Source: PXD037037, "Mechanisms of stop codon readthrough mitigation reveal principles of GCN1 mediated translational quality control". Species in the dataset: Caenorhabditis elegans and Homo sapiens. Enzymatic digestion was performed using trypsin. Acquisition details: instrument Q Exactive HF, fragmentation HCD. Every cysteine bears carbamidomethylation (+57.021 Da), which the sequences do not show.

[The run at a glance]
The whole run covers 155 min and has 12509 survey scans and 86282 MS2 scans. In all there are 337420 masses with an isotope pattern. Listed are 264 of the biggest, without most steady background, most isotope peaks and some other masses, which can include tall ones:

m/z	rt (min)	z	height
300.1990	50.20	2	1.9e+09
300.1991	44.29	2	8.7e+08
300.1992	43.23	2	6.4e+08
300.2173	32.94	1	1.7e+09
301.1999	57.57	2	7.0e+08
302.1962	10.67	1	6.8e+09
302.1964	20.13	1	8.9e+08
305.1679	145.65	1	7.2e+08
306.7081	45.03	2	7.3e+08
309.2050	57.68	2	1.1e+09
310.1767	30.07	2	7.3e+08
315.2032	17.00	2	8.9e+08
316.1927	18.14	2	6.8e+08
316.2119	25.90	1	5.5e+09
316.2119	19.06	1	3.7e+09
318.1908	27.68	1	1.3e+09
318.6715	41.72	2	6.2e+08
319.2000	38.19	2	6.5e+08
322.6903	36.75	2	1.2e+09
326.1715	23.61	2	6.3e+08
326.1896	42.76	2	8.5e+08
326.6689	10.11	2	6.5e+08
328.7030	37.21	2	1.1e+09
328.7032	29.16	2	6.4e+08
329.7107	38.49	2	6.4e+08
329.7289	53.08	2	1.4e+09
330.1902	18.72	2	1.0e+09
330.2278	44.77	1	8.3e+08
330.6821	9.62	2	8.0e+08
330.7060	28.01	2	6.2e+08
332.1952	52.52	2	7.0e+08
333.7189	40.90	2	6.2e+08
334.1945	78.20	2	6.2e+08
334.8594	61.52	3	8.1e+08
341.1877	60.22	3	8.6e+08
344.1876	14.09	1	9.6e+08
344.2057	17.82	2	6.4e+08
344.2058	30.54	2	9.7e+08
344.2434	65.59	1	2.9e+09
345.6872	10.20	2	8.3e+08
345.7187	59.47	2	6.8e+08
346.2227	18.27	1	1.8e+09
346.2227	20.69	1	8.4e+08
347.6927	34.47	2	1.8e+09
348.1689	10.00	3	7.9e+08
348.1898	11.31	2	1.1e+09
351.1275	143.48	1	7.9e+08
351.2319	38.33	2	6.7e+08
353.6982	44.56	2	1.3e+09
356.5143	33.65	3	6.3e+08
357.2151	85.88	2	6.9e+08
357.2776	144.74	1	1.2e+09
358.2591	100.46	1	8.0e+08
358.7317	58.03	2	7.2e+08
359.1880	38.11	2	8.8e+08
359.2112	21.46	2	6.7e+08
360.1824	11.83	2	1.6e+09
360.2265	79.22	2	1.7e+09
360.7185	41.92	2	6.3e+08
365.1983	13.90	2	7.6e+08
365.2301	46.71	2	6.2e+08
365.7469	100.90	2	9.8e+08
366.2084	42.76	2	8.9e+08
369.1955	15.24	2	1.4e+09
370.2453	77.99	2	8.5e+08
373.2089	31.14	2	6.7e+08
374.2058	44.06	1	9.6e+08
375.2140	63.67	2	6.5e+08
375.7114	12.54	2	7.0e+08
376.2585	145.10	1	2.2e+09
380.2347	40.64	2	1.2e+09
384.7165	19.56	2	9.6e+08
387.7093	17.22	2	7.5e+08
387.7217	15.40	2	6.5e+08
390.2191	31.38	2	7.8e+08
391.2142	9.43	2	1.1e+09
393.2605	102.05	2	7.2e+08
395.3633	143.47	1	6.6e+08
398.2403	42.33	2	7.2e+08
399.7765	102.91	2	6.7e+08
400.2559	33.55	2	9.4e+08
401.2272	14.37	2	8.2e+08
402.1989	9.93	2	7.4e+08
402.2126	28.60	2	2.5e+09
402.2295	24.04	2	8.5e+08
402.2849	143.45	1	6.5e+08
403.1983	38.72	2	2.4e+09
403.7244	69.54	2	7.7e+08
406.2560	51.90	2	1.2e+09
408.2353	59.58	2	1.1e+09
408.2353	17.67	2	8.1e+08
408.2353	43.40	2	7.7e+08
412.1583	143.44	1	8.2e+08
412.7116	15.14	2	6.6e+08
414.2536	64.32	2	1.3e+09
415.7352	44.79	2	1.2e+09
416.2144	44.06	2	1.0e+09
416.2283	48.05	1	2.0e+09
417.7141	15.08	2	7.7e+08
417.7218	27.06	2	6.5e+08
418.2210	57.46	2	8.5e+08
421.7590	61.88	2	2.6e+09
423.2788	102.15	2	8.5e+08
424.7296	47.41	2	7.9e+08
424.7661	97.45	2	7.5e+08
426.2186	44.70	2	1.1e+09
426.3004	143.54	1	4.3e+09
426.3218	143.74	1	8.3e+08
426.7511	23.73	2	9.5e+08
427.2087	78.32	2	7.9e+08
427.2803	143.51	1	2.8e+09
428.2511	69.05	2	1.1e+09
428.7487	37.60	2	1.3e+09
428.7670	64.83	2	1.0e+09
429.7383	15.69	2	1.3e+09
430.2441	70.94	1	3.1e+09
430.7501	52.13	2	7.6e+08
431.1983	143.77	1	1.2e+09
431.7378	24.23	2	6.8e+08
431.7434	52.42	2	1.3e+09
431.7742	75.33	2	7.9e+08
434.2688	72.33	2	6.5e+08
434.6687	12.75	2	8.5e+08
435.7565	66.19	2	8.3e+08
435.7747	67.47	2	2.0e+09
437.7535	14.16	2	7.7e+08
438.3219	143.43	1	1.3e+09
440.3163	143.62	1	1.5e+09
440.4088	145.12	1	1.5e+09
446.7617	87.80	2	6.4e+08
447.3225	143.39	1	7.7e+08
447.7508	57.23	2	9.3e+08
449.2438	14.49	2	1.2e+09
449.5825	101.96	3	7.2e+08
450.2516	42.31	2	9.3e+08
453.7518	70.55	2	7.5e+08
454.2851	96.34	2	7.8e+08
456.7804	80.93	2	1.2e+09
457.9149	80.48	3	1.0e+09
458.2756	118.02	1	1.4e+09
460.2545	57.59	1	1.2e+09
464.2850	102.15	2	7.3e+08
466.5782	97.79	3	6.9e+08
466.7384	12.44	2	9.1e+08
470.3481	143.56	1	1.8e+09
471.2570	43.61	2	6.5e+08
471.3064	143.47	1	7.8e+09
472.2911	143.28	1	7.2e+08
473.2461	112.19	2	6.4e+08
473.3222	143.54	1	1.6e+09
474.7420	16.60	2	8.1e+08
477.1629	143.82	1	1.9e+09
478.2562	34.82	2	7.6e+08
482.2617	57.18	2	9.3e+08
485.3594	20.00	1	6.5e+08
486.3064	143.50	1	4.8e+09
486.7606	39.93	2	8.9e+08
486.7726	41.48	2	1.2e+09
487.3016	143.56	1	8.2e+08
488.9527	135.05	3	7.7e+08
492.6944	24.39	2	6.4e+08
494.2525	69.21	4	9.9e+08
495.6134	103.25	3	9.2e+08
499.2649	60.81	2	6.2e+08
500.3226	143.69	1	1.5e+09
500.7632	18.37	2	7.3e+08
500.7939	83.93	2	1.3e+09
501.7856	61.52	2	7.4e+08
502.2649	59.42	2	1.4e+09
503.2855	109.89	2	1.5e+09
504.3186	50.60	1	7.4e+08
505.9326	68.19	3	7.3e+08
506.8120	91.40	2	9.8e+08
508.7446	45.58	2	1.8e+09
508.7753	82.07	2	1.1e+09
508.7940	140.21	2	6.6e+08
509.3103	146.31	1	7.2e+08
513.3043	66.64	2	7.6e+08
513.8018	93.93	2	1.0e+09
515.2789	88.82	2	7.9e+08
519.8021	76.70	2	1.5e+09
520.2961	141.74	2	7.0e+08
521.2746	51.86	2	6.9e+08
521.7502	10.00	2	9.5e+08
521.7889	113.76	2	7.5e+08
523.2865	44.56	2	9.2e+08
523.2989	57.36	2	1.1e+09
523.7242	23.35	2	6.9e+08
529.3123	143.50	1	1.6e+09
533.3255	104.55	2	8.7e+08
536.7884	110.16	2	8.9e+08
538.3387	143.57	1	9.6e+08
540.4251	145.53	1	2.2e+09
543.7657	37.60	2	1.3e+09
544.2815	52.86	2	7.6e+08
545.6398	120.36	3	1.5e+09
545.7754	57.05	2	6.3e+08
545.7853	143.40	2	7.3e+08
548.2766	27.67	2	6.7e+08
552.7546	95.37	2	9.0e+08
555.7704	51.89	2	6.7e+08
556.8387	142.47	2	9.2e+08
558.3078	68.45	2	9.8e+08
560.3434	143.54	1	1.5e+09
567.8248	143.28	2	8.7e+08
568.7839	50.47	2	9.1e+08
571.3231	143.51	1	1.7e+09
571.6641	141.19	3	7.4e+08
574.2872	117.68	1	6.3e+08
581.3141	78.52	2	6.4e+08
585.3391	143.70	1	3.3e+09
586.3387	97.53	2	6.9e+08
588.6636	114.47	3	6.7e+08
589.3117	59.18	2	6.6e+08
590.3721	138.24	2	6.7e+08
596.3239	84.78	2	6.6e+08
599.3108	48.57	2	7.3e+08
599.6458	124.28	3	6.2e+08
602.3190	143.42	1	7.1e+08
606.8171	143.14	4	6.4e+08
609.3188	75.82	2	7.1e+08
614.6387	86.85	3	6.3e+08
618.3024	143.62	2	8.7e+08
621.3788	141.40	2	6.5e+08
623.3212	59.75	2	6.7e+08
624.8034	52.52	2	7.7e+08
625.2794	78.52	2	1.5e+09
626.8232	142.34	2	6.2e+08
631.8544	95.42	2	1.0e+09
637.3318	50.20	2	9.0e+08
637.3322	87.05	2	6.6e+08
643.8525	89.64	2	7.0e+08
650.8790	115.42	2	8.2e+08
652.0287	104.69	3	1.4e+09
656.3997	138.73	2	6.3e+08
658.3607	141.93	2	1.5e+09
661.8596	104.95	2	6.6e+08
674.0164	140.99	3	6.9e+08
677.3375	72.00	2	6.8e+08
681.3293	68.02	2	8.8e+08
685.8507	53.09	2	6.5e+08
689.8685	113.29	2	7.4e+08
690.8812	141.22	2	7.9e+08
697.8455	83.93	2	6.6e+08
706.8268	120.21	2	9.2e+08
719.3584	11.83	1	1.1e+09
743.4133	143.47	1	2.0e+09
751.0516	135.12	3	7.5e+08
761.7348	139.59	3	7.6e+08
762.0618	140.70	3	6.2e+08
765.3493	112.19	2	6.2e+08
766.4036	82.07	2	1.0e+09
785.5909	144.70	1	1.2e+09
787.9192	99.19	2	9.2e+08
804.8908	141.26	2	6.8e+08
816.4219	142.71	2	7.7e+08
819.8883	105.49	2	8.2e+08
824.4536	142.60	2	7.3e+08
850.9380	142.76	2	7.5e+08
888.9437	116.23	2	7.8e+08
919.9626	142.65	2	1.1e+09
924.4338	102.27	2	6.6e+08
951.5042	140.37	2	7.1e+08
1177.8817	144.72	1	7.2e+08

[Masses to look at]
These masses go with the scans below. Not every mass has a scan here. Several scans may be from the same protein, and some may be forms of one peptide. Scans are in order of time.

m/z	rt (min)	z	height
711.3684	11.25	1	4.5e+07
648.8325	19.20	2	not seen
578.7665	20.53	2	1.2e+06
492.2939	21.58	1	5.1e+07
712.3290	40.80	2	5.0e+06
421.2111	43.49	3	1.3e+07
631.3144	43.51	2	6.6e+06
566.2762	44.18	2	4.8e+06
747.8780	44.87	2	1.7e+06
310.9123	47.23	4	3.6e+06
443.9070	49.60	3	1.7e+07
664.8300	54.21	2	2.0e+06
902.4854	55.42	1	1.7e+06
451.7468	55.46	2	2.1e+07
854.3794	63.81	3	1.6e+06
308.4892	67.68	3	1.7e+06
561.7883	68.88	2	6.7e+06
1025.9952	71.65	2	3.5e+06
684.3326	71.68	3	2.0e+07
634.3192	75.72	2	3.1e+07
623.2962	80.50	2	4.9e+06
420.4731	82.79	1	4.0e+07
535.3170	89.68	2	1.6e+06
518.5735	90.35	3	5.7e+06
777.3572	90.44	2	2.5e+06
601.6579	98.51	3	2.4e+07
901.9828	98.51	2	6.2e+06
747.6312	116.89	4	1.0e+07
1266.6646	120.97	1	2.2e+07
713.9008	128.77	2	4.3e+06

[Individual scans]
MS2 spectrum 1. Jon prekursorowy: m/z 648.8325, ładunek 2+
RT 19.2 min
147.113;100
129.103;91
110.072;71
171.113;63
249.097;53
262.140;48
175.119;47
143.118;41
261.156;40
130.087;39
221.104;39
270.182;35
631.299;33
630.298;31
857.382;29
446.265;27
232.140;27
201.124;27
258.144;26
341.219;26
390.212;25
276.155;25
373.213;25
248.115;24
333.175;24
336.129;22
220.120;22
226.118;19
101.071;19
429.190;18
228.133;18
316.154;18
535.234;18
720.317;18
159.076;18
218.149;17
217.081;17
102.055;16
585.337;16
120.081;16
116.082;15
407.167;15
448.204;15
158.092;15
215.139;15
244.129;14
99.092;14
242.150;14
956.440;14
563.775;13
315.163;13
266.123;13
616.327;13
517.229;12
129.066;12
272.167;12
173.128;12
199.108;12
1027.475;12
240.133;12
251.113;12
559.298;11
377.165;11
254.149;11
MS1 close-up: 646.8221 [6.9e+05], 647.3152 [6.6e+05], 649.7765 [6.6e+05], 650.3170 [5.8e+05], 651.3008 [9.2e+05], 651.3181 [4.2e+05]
Peaks accounted for: 147.113 (y1+), 720.317 (y6+), 857.382 (y7+), 429.190 (y7++), 956.440 (y8+), 1027.475 (y9+), 563.775 (y10++), 171.113 (b2+), 270.182 (b3+), 341.219 (b4+), 129.103 (y1-H2O+), 130.087 (y1-NH3+), 143.118 (a2+), 102.055 (immonium E), 110.072 (immonium H)
ID: AVVAVHNDENTK [98%]
Protein: Target of rapamycin homolog (let-363, Q95Q95)

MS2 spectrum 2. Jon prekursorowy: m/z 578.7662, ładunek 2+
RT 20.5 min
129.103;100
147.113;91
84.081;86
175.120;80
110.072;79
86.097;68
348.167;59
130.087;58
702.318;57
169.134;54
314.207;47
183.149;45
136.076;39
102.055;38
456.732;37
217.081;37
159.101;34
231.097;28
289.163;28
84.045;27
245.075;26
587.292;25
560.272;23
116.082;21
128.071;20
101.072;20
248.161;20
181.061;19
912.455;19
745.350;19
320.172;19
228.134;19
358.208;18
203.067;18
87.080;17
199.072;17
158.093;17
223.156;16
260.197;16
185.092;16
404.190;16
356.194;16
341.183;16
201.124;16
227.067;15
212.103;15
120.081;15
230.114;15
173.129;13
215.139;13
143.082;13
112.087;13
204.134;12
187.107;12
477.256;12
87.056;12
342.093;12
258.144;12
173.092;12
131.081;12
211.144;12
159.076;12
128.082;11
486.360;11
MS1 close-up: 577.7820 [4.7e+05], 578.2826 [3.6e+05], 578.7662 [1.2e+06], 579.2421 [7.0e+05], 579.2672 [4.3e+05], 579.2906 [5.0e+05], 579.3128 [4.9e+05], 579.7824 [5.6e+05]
Peaks accounted for: 175.120 (y1+), 587.292 (y5+), 702.318 (y6+), 912.455 (y8+), 456.732 (y8++), 245.075 (b2+), 158.093 (y1-NH3+), 227.067 (b2-H2O+), 217.081 (a2+), 84.045 (immonium E-H2O), 86.097 (immonium L/I), 102.055 (immonium E), 110.072 (immonium H), 112.087 (immonium R-NH3)
ID: DEPIDTSSHR [90%]
Protein: Protein lin-54 (lin-54, Q95QD7)

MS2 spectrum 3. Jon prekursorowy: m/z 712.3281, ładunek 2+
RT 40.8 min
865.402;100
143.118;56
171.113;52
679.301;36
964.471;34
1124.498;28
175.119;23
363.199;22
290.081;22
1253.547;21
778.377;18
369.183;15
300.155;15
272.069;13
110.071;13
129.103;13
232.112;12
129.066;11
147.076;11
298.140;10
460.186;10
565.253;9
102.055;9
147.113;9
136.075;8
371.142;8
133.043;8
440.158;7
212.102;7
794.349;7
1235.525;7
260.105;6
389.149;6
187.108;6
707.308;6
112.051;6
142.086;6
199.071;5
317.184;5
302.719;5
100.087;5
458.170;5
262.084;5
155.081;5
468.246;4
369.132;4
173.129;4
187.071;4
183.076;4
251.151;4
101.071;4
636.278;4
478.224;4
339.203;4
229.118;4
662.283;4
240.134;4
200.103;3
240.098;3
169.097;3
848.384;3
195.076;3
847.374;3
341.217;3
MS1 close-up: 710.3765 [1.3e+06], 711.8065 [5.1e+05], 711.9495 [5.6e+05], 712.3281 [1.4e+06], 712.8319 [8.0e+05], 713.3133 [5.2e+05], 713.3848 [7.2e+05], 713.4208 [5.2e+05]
Peaks accounted for: 175.119 (y1+), 363.199 (y3+), 478.224 (y4+), 565.253 (y5+), 679.301 (y6+), 778.377 (y7+), 865.402 (y8+), 964.471 (y9+), 1124.498 (y10+), 1253.547 (y11+), 171.113 (b2+), 300.155 (b3+), 460.186 (b4+), 1235.525 (y11-H2O+), 143.118 (a2+), 169.097 (int VS-H2O), 187.108 (int VS), 229.118 (int VE), 232.112 (int CV-CO), 260.105 (int CV), 262.084 (int EC-CO), 272.069 (int EC-H2O), 290.081 (int EC), 371.142 (int VEC-H2O), 389.149 (int VEC), 102.055 (immonium E), 133.043 (immonium C(cam))
ID: AVECVSVNSDSTR [99%]
Protein: Ribosome biogenesis protein WDR12 homolog (wdr-12, P91343)

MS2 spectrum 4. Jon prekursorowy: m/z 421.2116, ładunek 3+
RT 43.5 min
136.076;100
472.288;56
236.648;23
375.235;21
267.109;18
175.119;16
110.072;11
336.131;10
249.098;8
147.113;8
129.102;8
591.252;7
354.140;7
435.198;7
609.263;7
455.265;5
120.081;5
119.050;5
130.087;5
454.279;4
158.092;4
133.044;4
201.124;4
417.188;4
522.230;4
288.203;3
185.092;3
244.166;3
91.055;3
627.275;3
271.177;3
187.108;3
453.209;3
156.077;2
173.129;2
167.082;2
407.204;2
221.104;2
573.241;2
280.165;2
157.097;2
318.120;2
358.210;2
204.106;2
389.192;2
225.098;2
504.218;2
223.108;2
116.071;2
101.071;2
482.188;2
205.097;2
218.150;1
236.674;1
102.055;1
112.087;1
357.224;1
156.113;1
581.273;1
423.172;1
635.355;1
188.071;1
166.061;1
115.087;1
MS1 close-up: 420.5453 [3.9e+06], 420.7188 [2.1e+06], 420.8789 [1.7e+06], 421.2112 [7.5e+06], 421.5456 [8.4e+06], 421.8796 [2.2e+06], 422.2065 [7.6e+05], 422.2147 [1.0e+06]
Peaks accounted for: 175.119 (y1+), 288.203 (y2+), 375.235 (y3+), 472.288 (y4+), 236.648 (y4++), 635.355 (y5+), 267.109 (b2+), 354.140 (b3+), 453.209 (b4+), 627.275 (b6+), 158.092 (y1-NH3+), 271.177 (y2-NH3+), 357.224 (y3-H2O+), 358.210 (y3-NH3+), 454.279 (y4-H2O+), 455.265 (y4-NH3+), 249.098 (b2-H2O+), 336.131 (b3-H2O+), 435.198 (b4-H2O+), 522.230 (b5-H2O+), 609.263 (b6-H2O+), 102.055 (a1+), 157.097 (int PS-CO), 167.082 (int PS-H2O), 173.129 (int SL-CO), 185.092 (int PS), 187.108 (int SV), 201.124 (int SL), 225.098 (int HS), 110.072 (immonium H), 112.087 (immonium R-NH3), 136.076 (immonium Y)
ID: EHSVSSYPSLR [99%]
Protein: Sulfhydryl oxidase (CELE_F47B7.2, H2KZY5)

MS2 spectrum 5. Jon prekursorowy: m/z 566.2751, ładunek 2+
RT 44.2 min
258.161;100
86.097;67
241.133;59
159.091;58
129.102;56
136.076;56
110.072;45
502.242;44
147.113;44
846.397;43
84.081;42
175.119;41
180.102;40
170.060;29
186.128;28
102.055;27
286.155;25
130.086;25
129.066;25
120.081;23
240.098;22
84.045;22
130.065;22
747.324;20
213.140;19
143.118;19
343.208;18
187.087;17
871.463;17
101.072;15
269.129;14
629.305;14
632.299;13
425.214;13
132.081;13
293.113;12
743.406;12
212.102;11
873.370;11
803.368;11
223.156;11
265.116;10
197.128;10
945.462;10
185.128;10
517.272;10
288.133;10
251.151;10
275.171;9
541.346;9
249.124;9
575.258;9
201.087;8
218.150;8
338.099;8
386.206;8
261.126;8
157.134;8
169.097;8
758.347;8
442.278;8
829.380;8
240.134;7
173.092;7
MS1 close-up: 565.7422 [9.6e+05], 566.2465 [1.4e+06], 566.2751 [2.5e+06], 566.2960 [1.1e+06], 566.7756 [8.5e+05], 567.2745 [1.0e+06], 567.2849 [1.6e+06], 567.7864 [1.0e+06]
Peaks accounted for: 147.113 (y1+), 275.171 (y2+), 517.272 (y4+), 632.299 (y5+), 747.324 (y6+), 846.397 (y7+), 945.462 (y8+), 286.155 (b2+), 129.102 (y1-H2O+), 130.086 (y1-NH3+), 386.206 (y3-NH3+), 258.161 (a2+), 84.045 (immonium Q-NH3), 84.081 (immonium K-NH3), 101.072 (immonium Q), 159.091 (immonium W)
ID: WVVDDNQQK [99%]
Protein: 5'-AMP-activated protein kinase subunit beta-1 (aakb-1, Q9XUY2)

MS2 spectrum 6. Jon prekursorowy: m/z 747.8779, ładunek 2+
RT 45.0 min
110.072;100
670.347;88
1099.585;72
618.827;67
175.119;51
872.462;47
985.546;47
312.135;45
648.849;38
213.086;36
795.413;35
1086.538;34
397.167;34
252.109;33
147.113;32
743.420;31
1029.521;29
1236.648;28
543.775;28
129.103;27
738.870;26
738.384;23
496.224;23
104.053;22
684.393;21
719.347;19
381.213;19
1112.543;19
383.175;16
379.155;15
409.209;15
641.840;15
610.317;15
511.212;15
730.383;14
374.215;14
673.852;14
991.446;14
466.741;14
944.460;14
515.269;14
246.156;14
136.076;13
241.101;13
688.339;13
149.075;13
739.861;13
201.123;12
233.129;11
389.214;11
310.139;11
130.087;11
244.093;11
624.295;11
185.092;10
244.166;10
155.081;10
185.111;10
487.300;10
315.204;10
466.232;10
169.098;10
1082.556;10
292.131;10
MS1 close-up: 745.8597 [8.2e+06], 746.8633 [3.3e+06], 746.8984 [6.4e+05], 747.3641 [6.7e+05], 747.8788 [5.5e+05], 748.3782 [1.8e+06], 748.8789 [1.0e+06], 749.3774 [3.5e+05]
Peaks accounted for: none made
ID: no reliable match

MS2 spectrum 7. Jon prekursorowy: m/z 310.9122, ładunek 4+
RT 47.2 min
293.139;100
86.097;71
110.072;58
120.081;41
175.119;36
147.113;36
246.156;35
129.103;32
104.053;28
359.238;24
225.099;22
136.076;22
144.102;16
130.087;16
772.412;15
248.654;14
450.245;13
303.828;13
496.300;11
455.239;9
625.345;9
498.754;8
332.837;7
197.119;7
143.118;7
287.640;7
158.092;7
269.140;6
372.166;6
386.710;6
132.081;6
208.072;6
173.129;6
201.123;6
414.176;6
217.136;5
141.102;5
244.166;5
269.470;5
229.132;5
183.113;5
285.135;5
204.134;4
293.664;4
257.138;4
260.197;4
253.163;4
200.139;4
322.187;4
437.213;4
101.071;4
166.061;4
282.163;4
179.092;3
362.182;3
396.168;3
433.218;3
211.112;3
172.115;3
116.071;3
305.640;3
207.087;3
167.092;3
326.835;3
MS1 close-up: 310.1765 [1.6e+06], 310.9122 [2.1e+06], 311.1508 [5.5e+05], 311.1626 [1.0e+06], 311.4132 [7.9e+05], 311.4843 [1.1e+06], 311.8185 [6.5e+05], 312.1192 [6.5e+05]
Peaks accounted for: 175.119 (y1+), 246.156 (y2+), 359.238 (y3+), 496.300 (y4+), 248.654 (y4++), 625.345 (y5+), 772.412 (y6+), 386.710 (y6++), 455.239 (y7++), 303.828 (y7+++), 498.754 (y8++), 332.837 (y8+++), 158.092 (y1-NH3+), 229.132 (y2-NH3+), 217.136 (a2+), 173.129 (int LS-CO), 183.113 (int LS-H2O), 201.123 (int LS), 207.087 (int SH-H2O), 225.099 (int SH), 257.138 (int HF-CO), 285.135 (int HF), 322.187 (int HIA), 372.166 (int SHF), 396.168 (int HFE-H2O), 414.176 (int HFE), 86.097 (immonium L/I), 104.053 (immonium M), 110.072 (immonium H), 120.081 (immonium F)
ID: MLSHFEHIAR [99%]
Protein: Probable acyl-coenzyme A oxidase acox-1.5 (acox-1.5, P34355)

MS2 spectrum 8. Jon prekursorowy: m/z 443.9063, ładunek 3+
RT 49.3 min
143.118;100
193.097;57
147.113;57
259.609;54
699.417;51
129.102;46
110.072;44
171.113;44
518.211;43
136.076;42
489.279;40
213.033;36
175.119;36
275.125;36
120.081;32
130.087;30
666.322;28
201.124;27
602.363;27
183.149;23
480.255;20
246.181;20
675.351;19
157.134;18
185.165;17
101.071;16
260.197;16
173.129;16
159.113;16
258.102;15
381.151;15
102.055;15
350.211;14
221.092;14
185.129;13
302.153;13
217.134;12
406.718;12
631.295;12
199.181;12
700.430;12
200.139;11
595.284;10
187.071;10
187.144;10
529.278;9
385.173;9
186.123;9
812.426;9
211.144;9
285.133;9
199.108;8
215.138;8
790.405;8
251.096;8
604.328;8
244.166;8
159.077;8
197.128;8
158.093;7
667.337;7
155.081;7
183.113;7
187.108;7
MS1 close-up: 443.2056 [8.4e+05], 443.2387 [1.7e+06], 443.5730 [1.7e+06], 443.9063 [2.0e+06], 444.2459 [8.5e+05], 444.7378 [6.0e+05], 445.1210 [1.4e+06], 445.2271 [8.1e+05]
Peaks accounted for: 175.119 (y1+), 489.279 (y4+), 602.363 (y5+), 699.417 (y6+), 350.211 (y6++), 275.125 (b2+), 518.211 (b4+), 259.609 (b4++), 631.295 (b5+), 158.093 (y1-NH3+), 385.173 (b3-H2O+), 251.096 (b4-NH3++), 381.151 (int HQD), 101.071 (immonium Q), 110.072 (immonium H)
ID: HHQDIPLSNIR [99%]
Protein: 2-oxoacid dehydrogenase acyltransferase catalytic domain-containing protein (dlat-2, O45279)

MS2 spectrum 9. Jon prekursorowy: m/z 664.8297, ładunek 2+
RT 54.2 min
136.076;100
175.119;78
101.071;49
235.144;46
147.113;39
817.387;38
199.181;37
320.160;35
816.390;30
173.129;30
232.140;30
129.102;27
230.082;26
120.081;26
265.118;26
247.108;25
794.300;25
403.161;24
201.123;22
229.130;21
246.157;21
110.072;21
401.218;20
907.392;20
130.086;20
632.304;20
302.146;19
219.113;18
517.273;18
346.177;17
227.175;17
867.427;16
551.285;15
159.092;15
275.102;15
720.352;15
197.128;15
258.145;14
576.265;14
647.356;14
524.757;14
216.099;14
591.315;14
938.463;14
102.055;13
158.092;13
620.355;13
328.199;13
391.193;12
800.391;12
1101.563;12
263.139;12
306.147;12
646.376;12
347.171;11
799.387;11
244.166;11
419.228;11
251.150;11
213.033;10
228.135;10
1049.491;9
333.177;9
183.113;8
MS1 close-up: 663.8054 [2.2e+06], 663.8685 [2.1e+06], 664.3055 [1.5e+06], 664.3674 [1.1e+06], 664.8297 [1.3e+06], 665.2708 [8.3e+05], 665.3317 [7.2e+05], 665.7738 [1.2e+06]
Peaks accounted for: 147.113 (y1+), 591.315 (y6+), 720.352 (y7+), 867.427 (y8+), 938.463 (y9+), 263.139 (b2+), 391.193 (b3+), 129.102 (y1-H2O+), 130.086 (y1-NH3+), 1049.491 (y10-NH3+), 524.757 (y10-H2O++), 235.144 (a2+), 347.171 (int QAF), 101.071 (immonium Q), 102.055 (immonium E), 120.081 (immonium F), 136.076 (immonium Y)
ID: YVQAFESSGNVK [99%]
Protein: Target of rapamycin homolog (let-363, Q95Q95)

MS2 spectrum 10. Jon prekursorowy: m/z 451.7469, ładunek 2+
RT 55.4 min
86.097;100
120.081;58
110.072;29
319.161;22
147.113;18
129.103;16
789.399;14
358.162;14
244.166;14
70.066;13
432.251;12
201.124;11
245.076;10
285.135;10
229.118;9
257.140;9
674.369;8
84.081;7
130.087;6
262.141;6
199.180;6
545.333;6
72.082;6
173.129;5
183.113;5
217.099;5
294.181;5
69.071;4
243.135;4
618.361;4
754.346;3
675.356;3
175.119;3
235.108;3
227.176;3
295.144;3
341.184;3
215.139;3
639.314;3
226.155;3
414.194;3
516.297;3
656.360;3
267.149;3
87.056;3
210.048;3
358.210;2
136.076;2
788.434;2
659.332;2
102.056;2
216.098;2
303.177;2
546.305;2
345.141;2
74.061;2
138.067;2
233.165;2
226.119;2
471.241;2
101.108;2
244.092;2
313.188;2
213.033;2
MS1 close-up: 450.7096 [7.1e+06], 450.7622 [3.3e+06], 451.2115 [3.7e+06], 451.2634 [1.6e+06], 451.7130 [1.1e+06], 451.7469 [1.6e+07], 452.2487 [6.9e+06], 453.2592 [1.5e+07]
Peaks accounted for: 147.113 (y1+), 262.141 (y2+), 319.161 (y3+), 432.251 (y4+), 545.333 (y5+), 674.369 (y6+), 789.399 (y7+), 229.118 (b2+), 358.162 (b3+), 471.241 (b4+), 129.103 (y1-H2O+), 130.087 (y1-NH3+), 656.360 (y6-H2O+), 201.124 (a2+), 199.180 (int LI-CO), 215.139 (int EL-CO), 227.176 (int LI), 243.135 (int EL), 245.076 (int DE), 84.081 (immonium K-NH3), 86.097 (immonium L/I), 101.108 (immonium K), 102.056 (immonium E)
ID: IDELIGDK [99%]
Protein: Sulfhydryl oxidase (CELE_F47B7.2, H2KZY5)

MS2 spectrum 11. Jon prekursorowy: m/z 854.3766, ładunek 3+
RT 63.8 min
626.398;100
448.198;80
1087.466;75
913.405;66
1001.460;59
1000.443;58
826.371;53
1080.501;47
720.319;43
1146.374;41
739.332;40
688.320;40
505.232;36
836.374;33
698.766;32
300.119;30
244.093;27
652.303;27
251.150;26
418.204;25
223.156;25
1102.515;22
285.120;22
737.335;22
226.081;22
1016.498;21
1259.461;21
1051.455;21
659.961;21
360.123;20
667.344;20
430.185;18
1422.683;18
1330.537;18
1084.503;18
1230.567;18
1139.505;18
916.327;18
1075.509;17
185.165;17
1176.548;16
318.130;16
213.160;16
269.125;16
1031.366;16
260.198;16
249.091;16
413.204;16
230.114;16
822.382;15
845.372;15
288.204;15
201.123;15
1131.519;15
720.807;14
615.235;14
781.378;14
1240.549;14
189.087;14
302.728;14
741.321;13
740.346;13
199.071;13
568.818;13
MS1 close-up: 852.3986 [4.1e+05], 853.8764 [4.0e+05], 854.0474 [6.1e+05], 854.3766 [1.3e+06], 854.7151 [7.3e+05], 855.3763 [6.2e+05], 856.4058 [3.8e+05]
Peaks accounted for: 418.204 (y4+), 505.232 (y5+), 652.303 (y6+), 739.332 (y7+), 826.371 (y8+), 913.405 (y9+), 1000.443 (y10+), 1087.466 (y11+), 1330.537 (y13+), 318.130 (b3+), 667.344 (b6+), 781.378 (b8+), 1001.460 (b10+), 1102.515 (b11+), 1230.567 (b12+), 737.335 (b14++), 448.198 (y9-H2O++), 720.807 (y14-H2O++), 199.071 (b2-H2O+), 300.119 (b3-H2O+), 413.204 (b4-H2O+), 1084.503 (b11-H2O+), 189.087 (a2+), 185.165 (int IV-CO), 213.160 (int IV), 226.081 (int NE-H2O), 230.114 (int TQ), 244.093 (int NE)
ID: DTTIVHGGGYTQNESSSSSFSGGER with an M+1 precursor [95%]
Protein: Transmembrane cell adhesion receptor mua-3 (mua-3, P34576)

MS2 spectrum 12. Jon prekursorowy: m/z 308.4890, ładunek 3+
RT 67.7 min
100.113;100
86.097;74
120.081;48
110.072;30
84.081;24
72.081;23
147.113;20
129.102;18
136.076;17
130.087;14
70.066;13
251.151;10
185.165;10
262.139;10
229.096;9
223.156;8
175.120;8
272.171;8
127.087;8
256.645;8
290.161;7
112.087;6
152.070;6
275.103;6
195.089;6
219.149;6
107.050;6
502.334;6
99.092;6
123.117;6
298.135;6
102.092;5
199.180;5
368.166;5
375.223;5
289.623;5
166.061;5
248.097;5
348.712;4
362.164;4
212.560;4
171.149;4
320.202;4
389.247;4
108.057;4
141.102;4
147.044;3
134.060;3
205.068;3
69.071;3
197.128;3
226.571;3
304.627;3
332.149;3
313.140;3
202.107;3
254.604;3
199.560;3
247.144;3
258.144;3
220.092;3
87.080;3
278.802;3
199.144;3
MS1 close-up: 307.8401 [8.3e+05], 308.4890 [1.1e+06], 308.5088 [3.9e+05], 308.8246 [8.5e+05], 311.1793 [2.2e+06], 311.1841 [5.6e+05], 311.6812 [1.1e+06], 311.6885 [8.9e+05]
Peaks accounted for: 147.113 (y1+), 262.139 (y2+), 362.164 (y6++), 129.102 (y1-H2O+), 130.087 (y1-NH3+), 72.081 (immonium V), 84.081 (immonium K-NH3), 86.097 (immonium L/I)
ID: SIVTNM[+15.9949]DK [60%] or ISNSM[+15.9949]LDK [10%]
Another sequence also explains some of the peaks.
Protein: Nck-associated protein 1-like (NCKAP1L, P55160, Homo sapiens), if the peptide is right

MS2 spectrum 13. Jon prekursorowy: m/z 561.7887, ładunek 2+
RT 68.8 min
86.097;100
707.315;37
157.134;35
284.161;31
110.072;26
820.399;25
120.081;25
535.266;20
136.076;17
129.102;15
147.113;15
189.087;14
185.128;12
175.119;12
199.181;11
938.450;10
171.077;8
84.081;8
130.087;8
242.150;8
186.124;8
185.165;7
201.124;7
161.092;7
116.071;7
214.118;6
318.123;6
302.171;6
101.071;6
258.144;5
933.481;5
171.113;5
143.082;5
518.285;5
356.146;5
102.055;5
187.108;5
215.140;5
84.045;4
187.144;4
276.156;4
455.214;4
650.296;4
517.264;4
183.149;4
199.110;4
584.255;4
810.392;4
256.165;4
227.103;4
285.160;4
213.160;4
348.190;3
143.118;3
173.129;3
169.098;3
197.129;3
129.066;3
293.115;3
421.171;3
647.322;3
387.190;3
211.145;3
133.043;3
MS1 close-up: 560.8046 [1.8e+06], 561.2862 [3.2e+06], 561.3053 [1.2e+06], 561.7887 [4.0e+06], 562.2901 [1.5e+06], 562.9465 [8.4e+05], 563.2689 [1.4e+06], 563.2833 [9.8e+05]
Peaks accounted for: 147.113 (y1+), 276.156 (y2+), 518.285 (y4+), 647.322 (y5+), 810.392 (y6+), 938.450 (y8+), 185.128 (b2+), 242.150 (b3+), 129.102 (y1-H2O+), 130.087 (y1-NH3+), 258.144 (y2-H2O+), 387.190 (y3-H2O+), 517.264 (y9-H2O++), 157.134 (a2+), 421.171 (int GAYE), 84.045 (immonium E-H2O), 84.081 (immonium K-NH3), 86.097 (immonium L/I), 102.055 (immonium E), 136.076 (immonium Y)
ID: ALGAYELEEK [98%]
Protein: Target of rapamycin homolog (let-363, Q95Q95)
Probable second peptide in the scan: STIIGDSICR/2 at m/z 561.28, with 175.119 (y1+), 189.087 (b2+), 302.171 (b3+), 535.266 (y4+), 650.296 (y5+), 707.315 (y6+), 820.399 (y7+), 933.481 (y8+)

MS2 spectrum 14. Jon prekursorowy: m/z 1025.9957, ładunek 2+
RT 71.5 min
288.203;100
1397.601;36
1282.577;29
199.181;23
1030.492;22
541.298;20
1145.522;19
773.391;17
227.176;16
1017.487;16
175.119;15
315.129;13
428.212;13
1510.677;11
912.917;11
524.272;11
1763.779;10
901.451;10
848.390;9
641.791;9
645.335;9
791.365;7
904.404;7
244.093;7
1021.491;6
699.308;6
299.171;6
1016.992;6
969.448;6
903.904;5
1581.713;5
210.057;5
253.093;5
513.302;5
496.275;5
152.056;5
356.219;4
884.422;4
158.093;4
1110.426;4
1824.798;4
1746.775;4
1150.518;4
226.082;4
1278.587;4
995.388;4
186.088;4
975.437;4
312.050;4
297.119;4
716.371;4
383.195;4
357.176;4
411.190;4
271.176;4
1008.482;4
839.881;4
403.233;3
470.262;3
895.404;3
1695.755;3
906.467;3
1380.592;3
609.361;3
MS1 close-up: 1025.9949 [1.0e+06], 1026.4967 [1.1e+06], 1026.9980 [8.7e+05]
Peaks accounted for: 175.119 (y1+), 288.203 (y2+), 403.233 (y3+), 645.335 (y6+), 716.371 (y7+), 773.391 (y8+), 901.451 (y9+), 1030.492 (y10+), 1145.522 (y11+), 1282.577 (y12+), 641.791 (y12++), 1397.601 (y13+), 699.308 (y13++), 1510.677 (y14+), 1581.713 (y15+), 791.365 (y15++), 1695.755 (y16+), 848.390 (y16++), 1824.798 (y17+), 912.917 (y17++), 969.448 (y18++), 227.176 (b2+), 356.219 (b3+), 470.262 (b4+), 541.298 (b5+), 906.467 (b8+), 1021.491 (b9+), 1150.518 (b10+), 1278.587 (b11+), 1763.779 (b17+), 158.093 (y1-NH3+), 271.176 (y2-NH3+), 884.422 (y9-NH3+), 1380.592 (y13-NH3+), 839.881 (y16-NH3++), 903.904 (y17-H2O++), 904.404 (y17-NH3++), 524.272 (b5-NH3+), 1746.775 (b17-NH3+), 199.181 (a2+), 513.302 (a5+), 1016.992 (parent-H2O++), 1017.487 (parent-NH3++), 186.088 (int NA), 226.082 (int EN-H2O), 244.093 (int EN), 253.093 (int DH), 297.119 (int ENA-H2O), 299.171 (int NAI), 315.129 (int ENA), 357.176 (int IEN), 428.212 (int IENA)
ID: LIENAIDHDEQGAGNADLR [99%]
Protein: Syntaxin-1A homolog (unc-64, O16000)

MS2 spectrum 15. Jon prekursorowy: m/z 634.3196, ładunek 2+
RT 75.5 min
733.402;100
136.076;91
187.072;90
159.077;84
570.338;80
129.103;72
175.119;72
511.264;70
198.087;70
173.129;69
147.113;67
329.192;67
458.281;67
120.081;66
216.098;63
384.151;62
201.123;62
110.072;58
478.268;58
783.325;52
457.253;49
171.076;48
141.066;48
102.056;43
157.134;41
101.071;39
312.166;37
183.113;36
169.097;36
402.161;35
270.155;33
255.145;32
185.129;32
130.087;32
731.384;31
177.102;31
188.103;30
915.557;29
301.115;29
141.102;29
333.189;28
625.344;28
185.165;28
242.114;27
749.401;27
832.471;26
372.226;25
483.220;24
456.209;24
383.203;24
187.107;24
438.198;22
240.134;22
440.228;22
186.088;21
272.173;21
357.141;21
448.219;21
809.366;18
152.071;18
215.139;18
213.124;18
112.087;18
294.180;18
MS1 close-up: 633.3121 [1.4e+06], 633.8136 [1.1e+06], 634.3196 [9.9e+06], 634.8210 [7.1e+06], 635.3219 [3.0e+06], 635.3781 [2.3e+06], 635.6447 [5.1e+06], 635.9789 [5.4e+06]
Peaks accounted for: 147.113 (y1+), 294.180 (y2+), 478.268 (y4+), 809.366 (y7+), 201.123 (b2+), 129.103 (y1-H2O+), 130.087 (y1-NH3+), 183.113 (b2-H2O+), 240.134 (b3-H2O+), 173.129 (a2+), 120.081 (immonium F)
ID: LSGSLTDDPSFK with an M+1 precursor [80%]
Protein: Sulfhydryl oxidase (CELE_F47B7.2, H2KZY5), if the peptide is right

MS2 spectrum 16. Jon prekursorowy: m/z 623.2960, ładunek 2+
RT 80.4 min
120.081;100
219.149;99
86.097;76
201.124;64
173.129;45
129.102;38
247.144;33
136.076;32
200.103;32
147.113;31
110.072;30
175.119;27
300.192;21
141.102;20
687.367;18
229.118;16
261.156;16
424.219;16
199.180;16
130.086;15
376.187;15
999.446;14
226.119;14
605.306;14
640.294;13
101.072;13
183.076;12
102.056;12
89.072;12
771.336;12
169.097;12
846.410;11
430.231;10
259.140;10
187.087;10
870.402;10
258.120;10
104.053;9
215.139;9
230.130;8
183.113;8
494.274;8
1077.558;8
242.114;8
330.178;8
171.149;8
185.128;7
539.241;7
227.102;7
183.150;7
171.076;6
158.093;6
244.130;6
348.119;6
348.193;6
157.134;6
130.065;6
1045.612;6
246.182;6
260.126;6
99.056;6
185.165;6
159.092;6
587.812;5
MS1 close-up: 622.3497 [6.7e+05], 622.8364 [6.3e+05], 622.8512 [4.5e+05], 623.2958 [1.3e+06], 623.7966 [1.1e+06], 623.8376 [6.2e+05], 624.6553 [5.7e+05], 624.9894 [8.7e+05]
Peaks accounted for: 147.113 (y1+), 261.156 (y2+), 424.219 (y3+), 539.241 (y4+), 640.294 (y5+), 771.336 (y6+), 870.402 (y7+), 999.446 (y8+), 247.144 (b2+), 376.187 (b3+), 129.102 (y1-H2O+), 130.086 (y1-NH3+), 244.130 (y2-NH3+), 219.149 (a2+), 348.193 (a3+), 102.056 (immonium E), 104.053 (immonium M), 120.081 (immonium F), 136.076 (immonium Y)
ID: FVEVMTDYNK [99%]
Protein: Syntaxin-1A homolog (unc-64, O16000)

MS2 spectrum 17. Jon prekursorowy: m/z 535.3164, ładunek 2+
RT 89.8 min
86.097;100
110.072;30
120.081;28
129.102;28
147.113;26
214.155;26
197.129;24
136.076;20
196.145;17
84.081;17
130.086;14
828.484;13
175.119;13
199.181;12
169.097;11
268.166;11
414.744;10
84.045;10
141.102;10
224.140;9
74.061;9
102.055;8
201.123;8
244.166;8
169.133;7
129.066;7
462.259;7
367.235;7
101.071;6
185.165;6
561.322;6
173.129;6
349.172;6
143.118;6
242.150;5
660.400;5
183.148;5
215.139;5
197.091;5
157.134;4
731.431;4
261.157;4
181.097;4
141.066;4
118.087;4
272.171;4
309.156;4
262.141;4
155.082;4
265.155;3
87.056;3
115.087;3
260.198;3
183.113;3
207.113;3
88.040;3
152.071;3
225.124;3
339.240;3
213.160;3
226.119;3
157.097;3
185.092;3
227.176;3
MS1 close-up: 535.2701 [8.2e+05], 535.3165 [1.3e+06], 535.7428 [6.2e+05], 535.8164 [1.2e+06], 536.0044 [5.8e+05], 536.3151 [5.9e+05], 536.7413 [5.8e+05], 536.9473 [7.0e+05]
Peaks accounted for: 147.113 (y1+), 262.141 (y2+), 349.172 (y3+), 462.259 (y4+), 561.322 (y5+), 660.400 (y6+), 731.431 (y7+), 828.484 (y8+), 414.744 (y8++), 242.150 (b2+), 129.102 (y1-H2O+), 130.086 (y1-NH3+), 224.140 (b2-H2O+), 225.124 (b2-NH3+), 101.071 (a1+), 214.155 (a2+), 268.166 (int PAV), 367.235 (int PAVV), 84.045 (immonium Q-NH3), 84.081 (immonium K-NH3), 86.097 (immonium L/I), 88.040 (immonium D)
ID: QLPAVVLSDK [99%]
Protein: Helicase ATP-binding domain-containing protein (CELE_Y106G6D.5, A0A0K2WNK1)

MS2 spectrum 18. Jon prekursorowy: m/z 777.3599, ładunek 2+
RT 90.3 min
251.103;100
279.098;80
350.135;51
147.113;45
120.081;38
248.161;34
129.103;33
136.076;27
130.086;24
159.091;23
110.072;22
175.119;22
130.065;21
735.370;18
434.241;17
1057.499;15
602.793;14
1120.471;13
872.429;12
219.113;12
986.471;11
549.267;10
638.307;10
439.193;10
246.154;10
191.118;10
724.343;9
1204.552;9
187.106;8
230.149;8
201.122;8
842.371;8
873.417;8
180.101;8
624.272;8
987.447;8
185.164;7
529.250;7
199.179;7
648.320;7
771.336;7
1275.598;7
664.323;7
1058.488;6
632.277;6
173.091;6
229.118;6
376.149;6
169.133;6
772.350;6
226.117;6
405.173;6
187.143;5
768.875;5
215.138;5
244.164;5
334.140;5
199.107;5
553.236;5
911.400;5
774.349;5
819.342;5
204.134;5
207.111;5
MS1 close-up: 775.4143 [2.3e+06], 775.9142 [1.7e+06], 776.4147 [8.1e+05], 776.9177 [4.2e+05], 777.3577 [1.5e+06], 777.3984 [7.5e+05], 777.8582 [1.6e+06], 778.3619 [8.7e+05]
Peaks accounted for: 147.113 (y1+), 248.161 (y2+), 434.241 (y3+), 549.267 (y4+), 735.370 (y6+), 872.429 (y7+), 986.471 (y8+), 1057.499 (y9+), 602.793 (y10++), 638.307 (y11++), 279.098 (b2+), 350.135 (b3+), 819.342 (b7+), 1120.471 (b10+), 129.103 (y1-H2O+), 130.086 (y1-NH3+), 230.149 (y2-H2O+), 251.103 (a2+), 187.106 (int SV), 191.118 (int AF-CO), 219.113 (int AF), 439.193 (int HSVD), 110.072 (immonium H), 120.081 (immonium F), 136.076 (immonium Y), 159.091 (immonium W)
ID: DYAFANHSVDWTK [99%]
Protein: Probable acyl-coenzyme A oxidase acox-1.5 (acox-1.5, P34355)

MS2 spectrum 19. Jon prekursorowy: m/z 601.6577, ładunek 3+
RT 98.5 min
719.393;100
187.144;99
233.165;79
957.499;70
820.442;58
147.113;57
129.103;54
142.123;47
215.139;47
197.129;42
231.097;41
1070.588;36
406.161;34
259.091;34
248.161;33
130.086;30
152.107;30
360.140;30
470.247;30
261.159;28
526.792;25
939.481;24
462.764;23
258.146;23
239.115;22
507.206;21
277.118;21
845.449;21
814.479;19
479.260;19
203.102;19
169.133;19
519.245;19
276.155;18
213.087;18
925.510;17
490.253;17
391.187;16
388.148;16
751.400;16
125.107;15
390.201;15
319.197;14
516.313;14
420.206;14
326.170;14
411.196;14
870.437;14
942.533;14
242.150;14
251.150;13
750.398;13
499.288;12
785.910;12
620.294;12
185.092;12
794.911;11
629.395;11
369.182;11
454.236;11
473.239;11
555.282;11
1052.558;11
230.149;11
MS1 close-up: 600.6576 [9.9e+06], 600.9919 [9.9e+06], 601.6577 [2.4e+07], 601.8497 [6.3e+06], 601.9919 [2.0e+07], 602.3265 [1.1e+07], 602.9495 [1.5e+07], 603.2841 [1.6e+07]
Peaks accounted for: 147.113 (y1+), 248.161 (y2+), 319.197 (y3+), 719.393 (y7+), 820.442 (y8+), 957.499 (y9+), 479.260 (y9++), 1070.588 (y10+), 794.911 (y14++), 845.449 (y15++), 215.139 (b2+), 620.294 (b5+), 129.103 (y1-H2O+), 130.086 (y1-NH3+), 230.149 (y2-H2O+), 939.481 (y9-H2O+), 470.247 (y9-H2O++), 1052.558 (y10-H2O+), 526.792 (y10-H2O++), 785.910 (y14-H2O++), 197.129 (b2-H2O+), 326.170 (b3-H2O+), 187.144 (a2+), 185.092 (int TT-H2O), 203.102 (int TT), 213.087 (int TE-H2O), 231.097 (int TE), 239.115 (int HT), 251.150 (int IH), 259.091 (int EE), 277.118 (int EF), 360.140 (int TEE), 388.148 (int EEF-H2O), 390.201 (int EFI), 406.161 (int EEF), 507.206 (int TEEF), 519.245 (int EEFI)
ID: LTEEFIIHTPTTTATK [99%]
Protein: Probable acyl-coenzyme A oxidase acox-1.5 (acox-1.5, P34355)
Probable second peptide in the scan: FLQNAIQQLK/2 at m/z 601.85, with 261.159 (b2+), 516.313 (y4+), 629.395 (y5+), 814.479 (y7+), 942.533 (y8+)

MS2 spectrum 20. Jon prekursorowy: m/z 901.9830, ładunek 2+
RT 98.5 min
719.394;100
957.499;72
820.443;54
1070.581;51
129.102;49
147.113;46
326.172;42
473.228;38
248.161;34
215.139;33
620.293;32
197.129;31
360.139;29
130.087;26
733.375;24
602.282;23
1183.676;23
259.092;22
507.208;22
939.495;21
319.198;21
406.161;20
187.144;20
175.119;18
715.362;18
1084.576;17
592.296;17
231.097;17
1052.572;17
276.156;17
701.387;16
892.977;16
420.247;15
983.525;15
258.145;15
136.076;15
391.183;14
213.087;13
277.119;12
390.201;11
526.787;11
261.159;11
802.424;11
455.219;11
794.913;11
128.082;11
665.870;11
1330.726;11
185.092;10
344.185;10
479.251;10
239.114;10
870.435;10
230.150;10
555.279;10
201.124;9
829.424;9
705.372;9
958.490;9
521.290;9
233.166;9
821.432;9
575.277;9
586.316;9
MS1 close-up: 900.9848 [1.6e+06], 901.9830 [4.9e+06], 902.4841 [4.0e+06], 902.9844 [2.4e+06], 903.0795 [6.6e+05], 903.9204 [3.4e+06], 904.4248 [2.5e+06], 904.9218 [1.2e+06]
Same neutral mass as scan 19, in a different charge state and at about the same time. The peaks in common include scan 19's y2+, y3+, y7+, y8+, y9+, y9++, y10+ and y14++.
Peaks accounted for: 147.113 (y1+), 248.161 (y2+), 319.198 (y3+), 420.247 (y4+), 521.290 (y5+), 719.394 (y7+), 820.443 (y8+), 957.499 (y9+), 479.251 (y9++), 1070.581 (y10+), 1183.676 (y11+), 1330.726 (y12+), 665.870 (y12++), 794.913 (y14++), 215.139 (b2+), 344.185 (b3+), 473.228 (b4+), 620.293 (b5+), 733.375 (b6+), 983.525 (b8+), 1084.576 (b9+), 129.102 (y1-H2O+), 130.087 (y1-NH3+), 230.150 (y2-H2O+), 701.387 (y7-H2O+), 802.424 (y8-H2O+), 939.495 (y9-H2O+), 1052.572 (y10-H2O+), 526.787 (y10-H2O++), 197.129 (b2-H2O+), 326.172 (b3-H2O+), 455.219 (b4-H2O+), 602.282 (b5-H2O+), 715.362 (b6-H2O+), 187.144 (a2+), 592.296 (a5+), 892.977 (parent-H2O++), 213.087 (int TE-H2O), 231.097 (int TE), 233.166 (int FI-CO), 239.114 (int HT), 259.092 (int EE), 261.159 (int FI), 277.119 (int EF), 360.139 (int TEE), 390.201 (int EFI), 406.161 (int EEF), 507.208 (int TEEF)
ID: LTEEFIIHTPTTTATK [99%]
Protein: Probable acyl-coenzyme A oxidase acox-1.5 (acox-1.5, P34355)

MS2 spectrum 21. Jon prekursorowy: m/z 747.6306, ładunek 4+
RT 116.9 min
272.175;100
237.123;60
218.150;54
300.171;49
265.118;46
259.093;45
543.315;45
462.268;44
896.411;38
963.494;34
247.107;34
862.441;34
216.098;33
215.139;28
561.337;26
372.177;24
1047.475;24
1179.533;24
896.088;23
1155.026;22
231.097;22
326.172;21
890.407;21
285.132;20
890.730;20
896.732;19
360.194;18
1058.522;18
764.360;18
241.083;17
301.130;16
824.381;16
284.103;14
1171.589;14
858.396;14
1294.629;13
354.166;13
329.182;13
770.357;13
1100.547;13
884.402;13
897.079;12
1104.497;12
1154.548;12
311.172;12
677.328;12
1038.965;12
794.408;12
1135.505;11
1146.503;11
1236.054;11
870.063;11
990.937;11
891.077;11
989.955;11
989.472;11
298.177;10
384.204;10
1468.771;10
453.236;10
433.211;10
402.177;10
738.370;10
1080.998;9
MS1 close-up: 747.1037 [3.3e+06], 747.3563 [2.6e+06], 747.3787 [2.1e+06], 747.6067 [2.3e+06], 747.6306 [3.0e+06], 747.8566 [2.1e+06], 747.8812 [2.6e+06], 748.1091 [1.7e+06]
Peaks accounted for: none made
ID: no confident match

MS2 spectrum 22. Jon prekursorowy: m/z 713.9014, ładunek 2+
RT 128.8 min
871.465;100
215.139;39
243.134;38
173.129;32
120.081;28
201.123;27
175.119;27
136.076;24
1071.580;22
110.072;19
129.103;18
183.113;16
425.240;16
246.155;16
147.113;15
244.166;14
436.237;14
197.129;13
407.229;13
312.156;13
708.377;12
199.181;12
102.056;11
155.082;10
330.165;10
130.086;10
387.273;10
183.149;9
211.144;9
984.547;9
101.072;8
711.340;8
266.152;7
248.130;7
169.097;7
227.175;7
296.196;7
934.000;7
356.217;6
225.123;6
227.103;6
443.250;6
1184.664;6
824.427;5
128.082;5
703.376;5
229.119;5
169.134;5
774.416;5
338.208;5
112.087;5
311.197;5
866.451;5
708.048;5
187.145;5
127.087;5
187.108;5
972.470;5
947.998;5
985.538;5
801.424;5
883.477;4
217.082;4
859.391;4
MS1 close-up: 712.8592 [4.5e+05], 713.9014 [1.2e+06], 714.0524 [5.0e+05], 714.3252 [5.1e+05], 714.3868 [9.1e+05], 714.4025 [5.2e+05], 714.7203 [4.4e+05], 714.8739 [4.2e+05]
Peaks accounted for: 175.119 (y1+), 387.273 (y3+), 703.376 (y6+), 774.416 (y7+), 871.465 (y8+), 436.237 (y8++), 984.547 (y9+), 1071.580 (y10+), 1184.664 (y11+), 243.134 (b2+), 356.217 (b3+), 443.250 (b4+), 225.123 (b2-H2O+), 338.208 (b3-H2O+), 425.240 (b4-H2O+), 102.056 (a1+), 215.139 (a2+), 169.097 (int PA), 173.129 (int LS-CO), 183.113 (int LS-H2O), 183.149 (int LP-CO), 199.181 (int LL-CO), 201.123 (int LS), 211.144 (int LP), 227.175 (int LL), 229.119 (int DL), 112.087 (immonium R-NH3)
ID: ELLSLPANSDLVR [99%]
Protein: Target of rapamycin homolog (let-363, Q95Q95)

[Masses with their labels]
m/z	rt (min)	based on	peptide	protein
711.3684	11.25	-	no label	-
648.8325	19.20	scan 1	AVVAVHNDENTK	let-363
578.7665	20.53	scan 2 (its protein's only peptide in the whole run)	DEPIDTSSHR	lin-54 (rests on one peptide)
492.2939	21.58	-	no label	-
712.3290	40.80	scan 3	AVECVSVNSDSTR	wdr-12
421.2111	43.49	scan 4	EHSVSSYPSLR	Sulfhydryl oxidase (H2KZY5)
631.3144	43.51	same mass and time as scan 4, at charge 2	EHSVSSYPSLR	Sulfhydryl oxidase (H2KZY5)
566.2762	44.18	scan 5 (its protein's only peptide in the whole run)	WVVDDNQQK	aakb-1 (rests on one peptide)
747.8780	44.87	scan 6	no label	-
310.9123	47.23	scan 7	MLSHFEHIAR	acox-1.5
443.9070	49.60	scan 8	HHQDIPLSNIR	dlat-2
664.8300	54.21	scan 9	YVQAFESSGNVK	let-363
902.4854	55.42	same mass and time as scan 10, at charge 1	IDELIGDK	Sulfhydryl oxidase (H2KZY5)
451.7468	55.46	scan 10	IDELIGDK	Sulfhydryl oxidase (H2KZY5)
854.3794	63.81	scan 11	DTTIVHGGGYTQNESSSSSFSGGER with an M+1 precursor	mua-3
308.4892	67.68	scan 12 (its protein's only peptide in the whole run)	SIVTNM[+15.9949]DK (uncertain)	NCKAP1L, if the peptide is right (rests on one peptide)
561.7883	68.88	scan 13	ALGAYELEEK	let-363
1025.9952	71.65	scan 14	LIENAIDHDEQGAGNADLR	unc-64
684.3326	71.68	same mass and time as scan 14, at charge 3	LIENAIDHDEQGAGNADLR	unc-64
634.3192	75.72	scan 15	LSGSLTDDPSFK with an M+1 precursor (uncertain)	Sulfhydryl oxidase (H2KZY5), if the peptide is right
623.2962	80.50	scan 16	FVEVMTDYNK	unc-64
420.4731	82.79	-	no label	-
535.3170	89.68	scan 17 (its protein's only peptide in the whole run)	QLPAVVLSDK	Helicase ATP-binding domain-containing protein (A0A0K2WNK1) (rests on one peptide)
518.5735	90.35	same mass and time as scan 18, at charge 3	DYAFANHSVDWTK	acox-1.5
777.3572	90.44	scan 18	DYAFANHSVDWTK	acox-1.5
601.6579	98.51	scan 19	LTEEFIIHTPTTTATK	acox-1.5
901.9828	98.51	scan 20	LTEEFIIHTPTTTATK	acox-1.5
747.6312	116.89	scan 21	no label	-
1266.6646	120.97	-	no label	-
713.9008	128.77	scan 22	ELLSLPANSDLVR	let-363

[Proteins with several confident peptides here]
- Scans 1, 9, 13 and 22: 4 peptides of Target of rapamycin homolog (let-363, Q95Q95). These scans cover residues 1528-1537, 1650-1661, 1777-1789 and 2260-2271 of its 2697 residues.
- Scans 4 and 10: 2 peptides of Sulfhydryl oxidase (CELE_F47B7.2, H2KZY5). These scans cover residues 120-130 and 276-283 of its 678 residues. Scan 15 may belong here too.
- Scans 7, 18, 19 and 20: 3 peptides of Probable acyl-coenzyme A oxidase acox-1.5 (acox-1.5, P34355). These scans cover residues 171-186, 482-491 and 512-524 of its 659 residues.
- Scans 14 and 16: 2 peptides of Syntaxin-1A homolog (unc-64, O16000). These scans cover residues 97-115 and 128-137 of its 291 residues.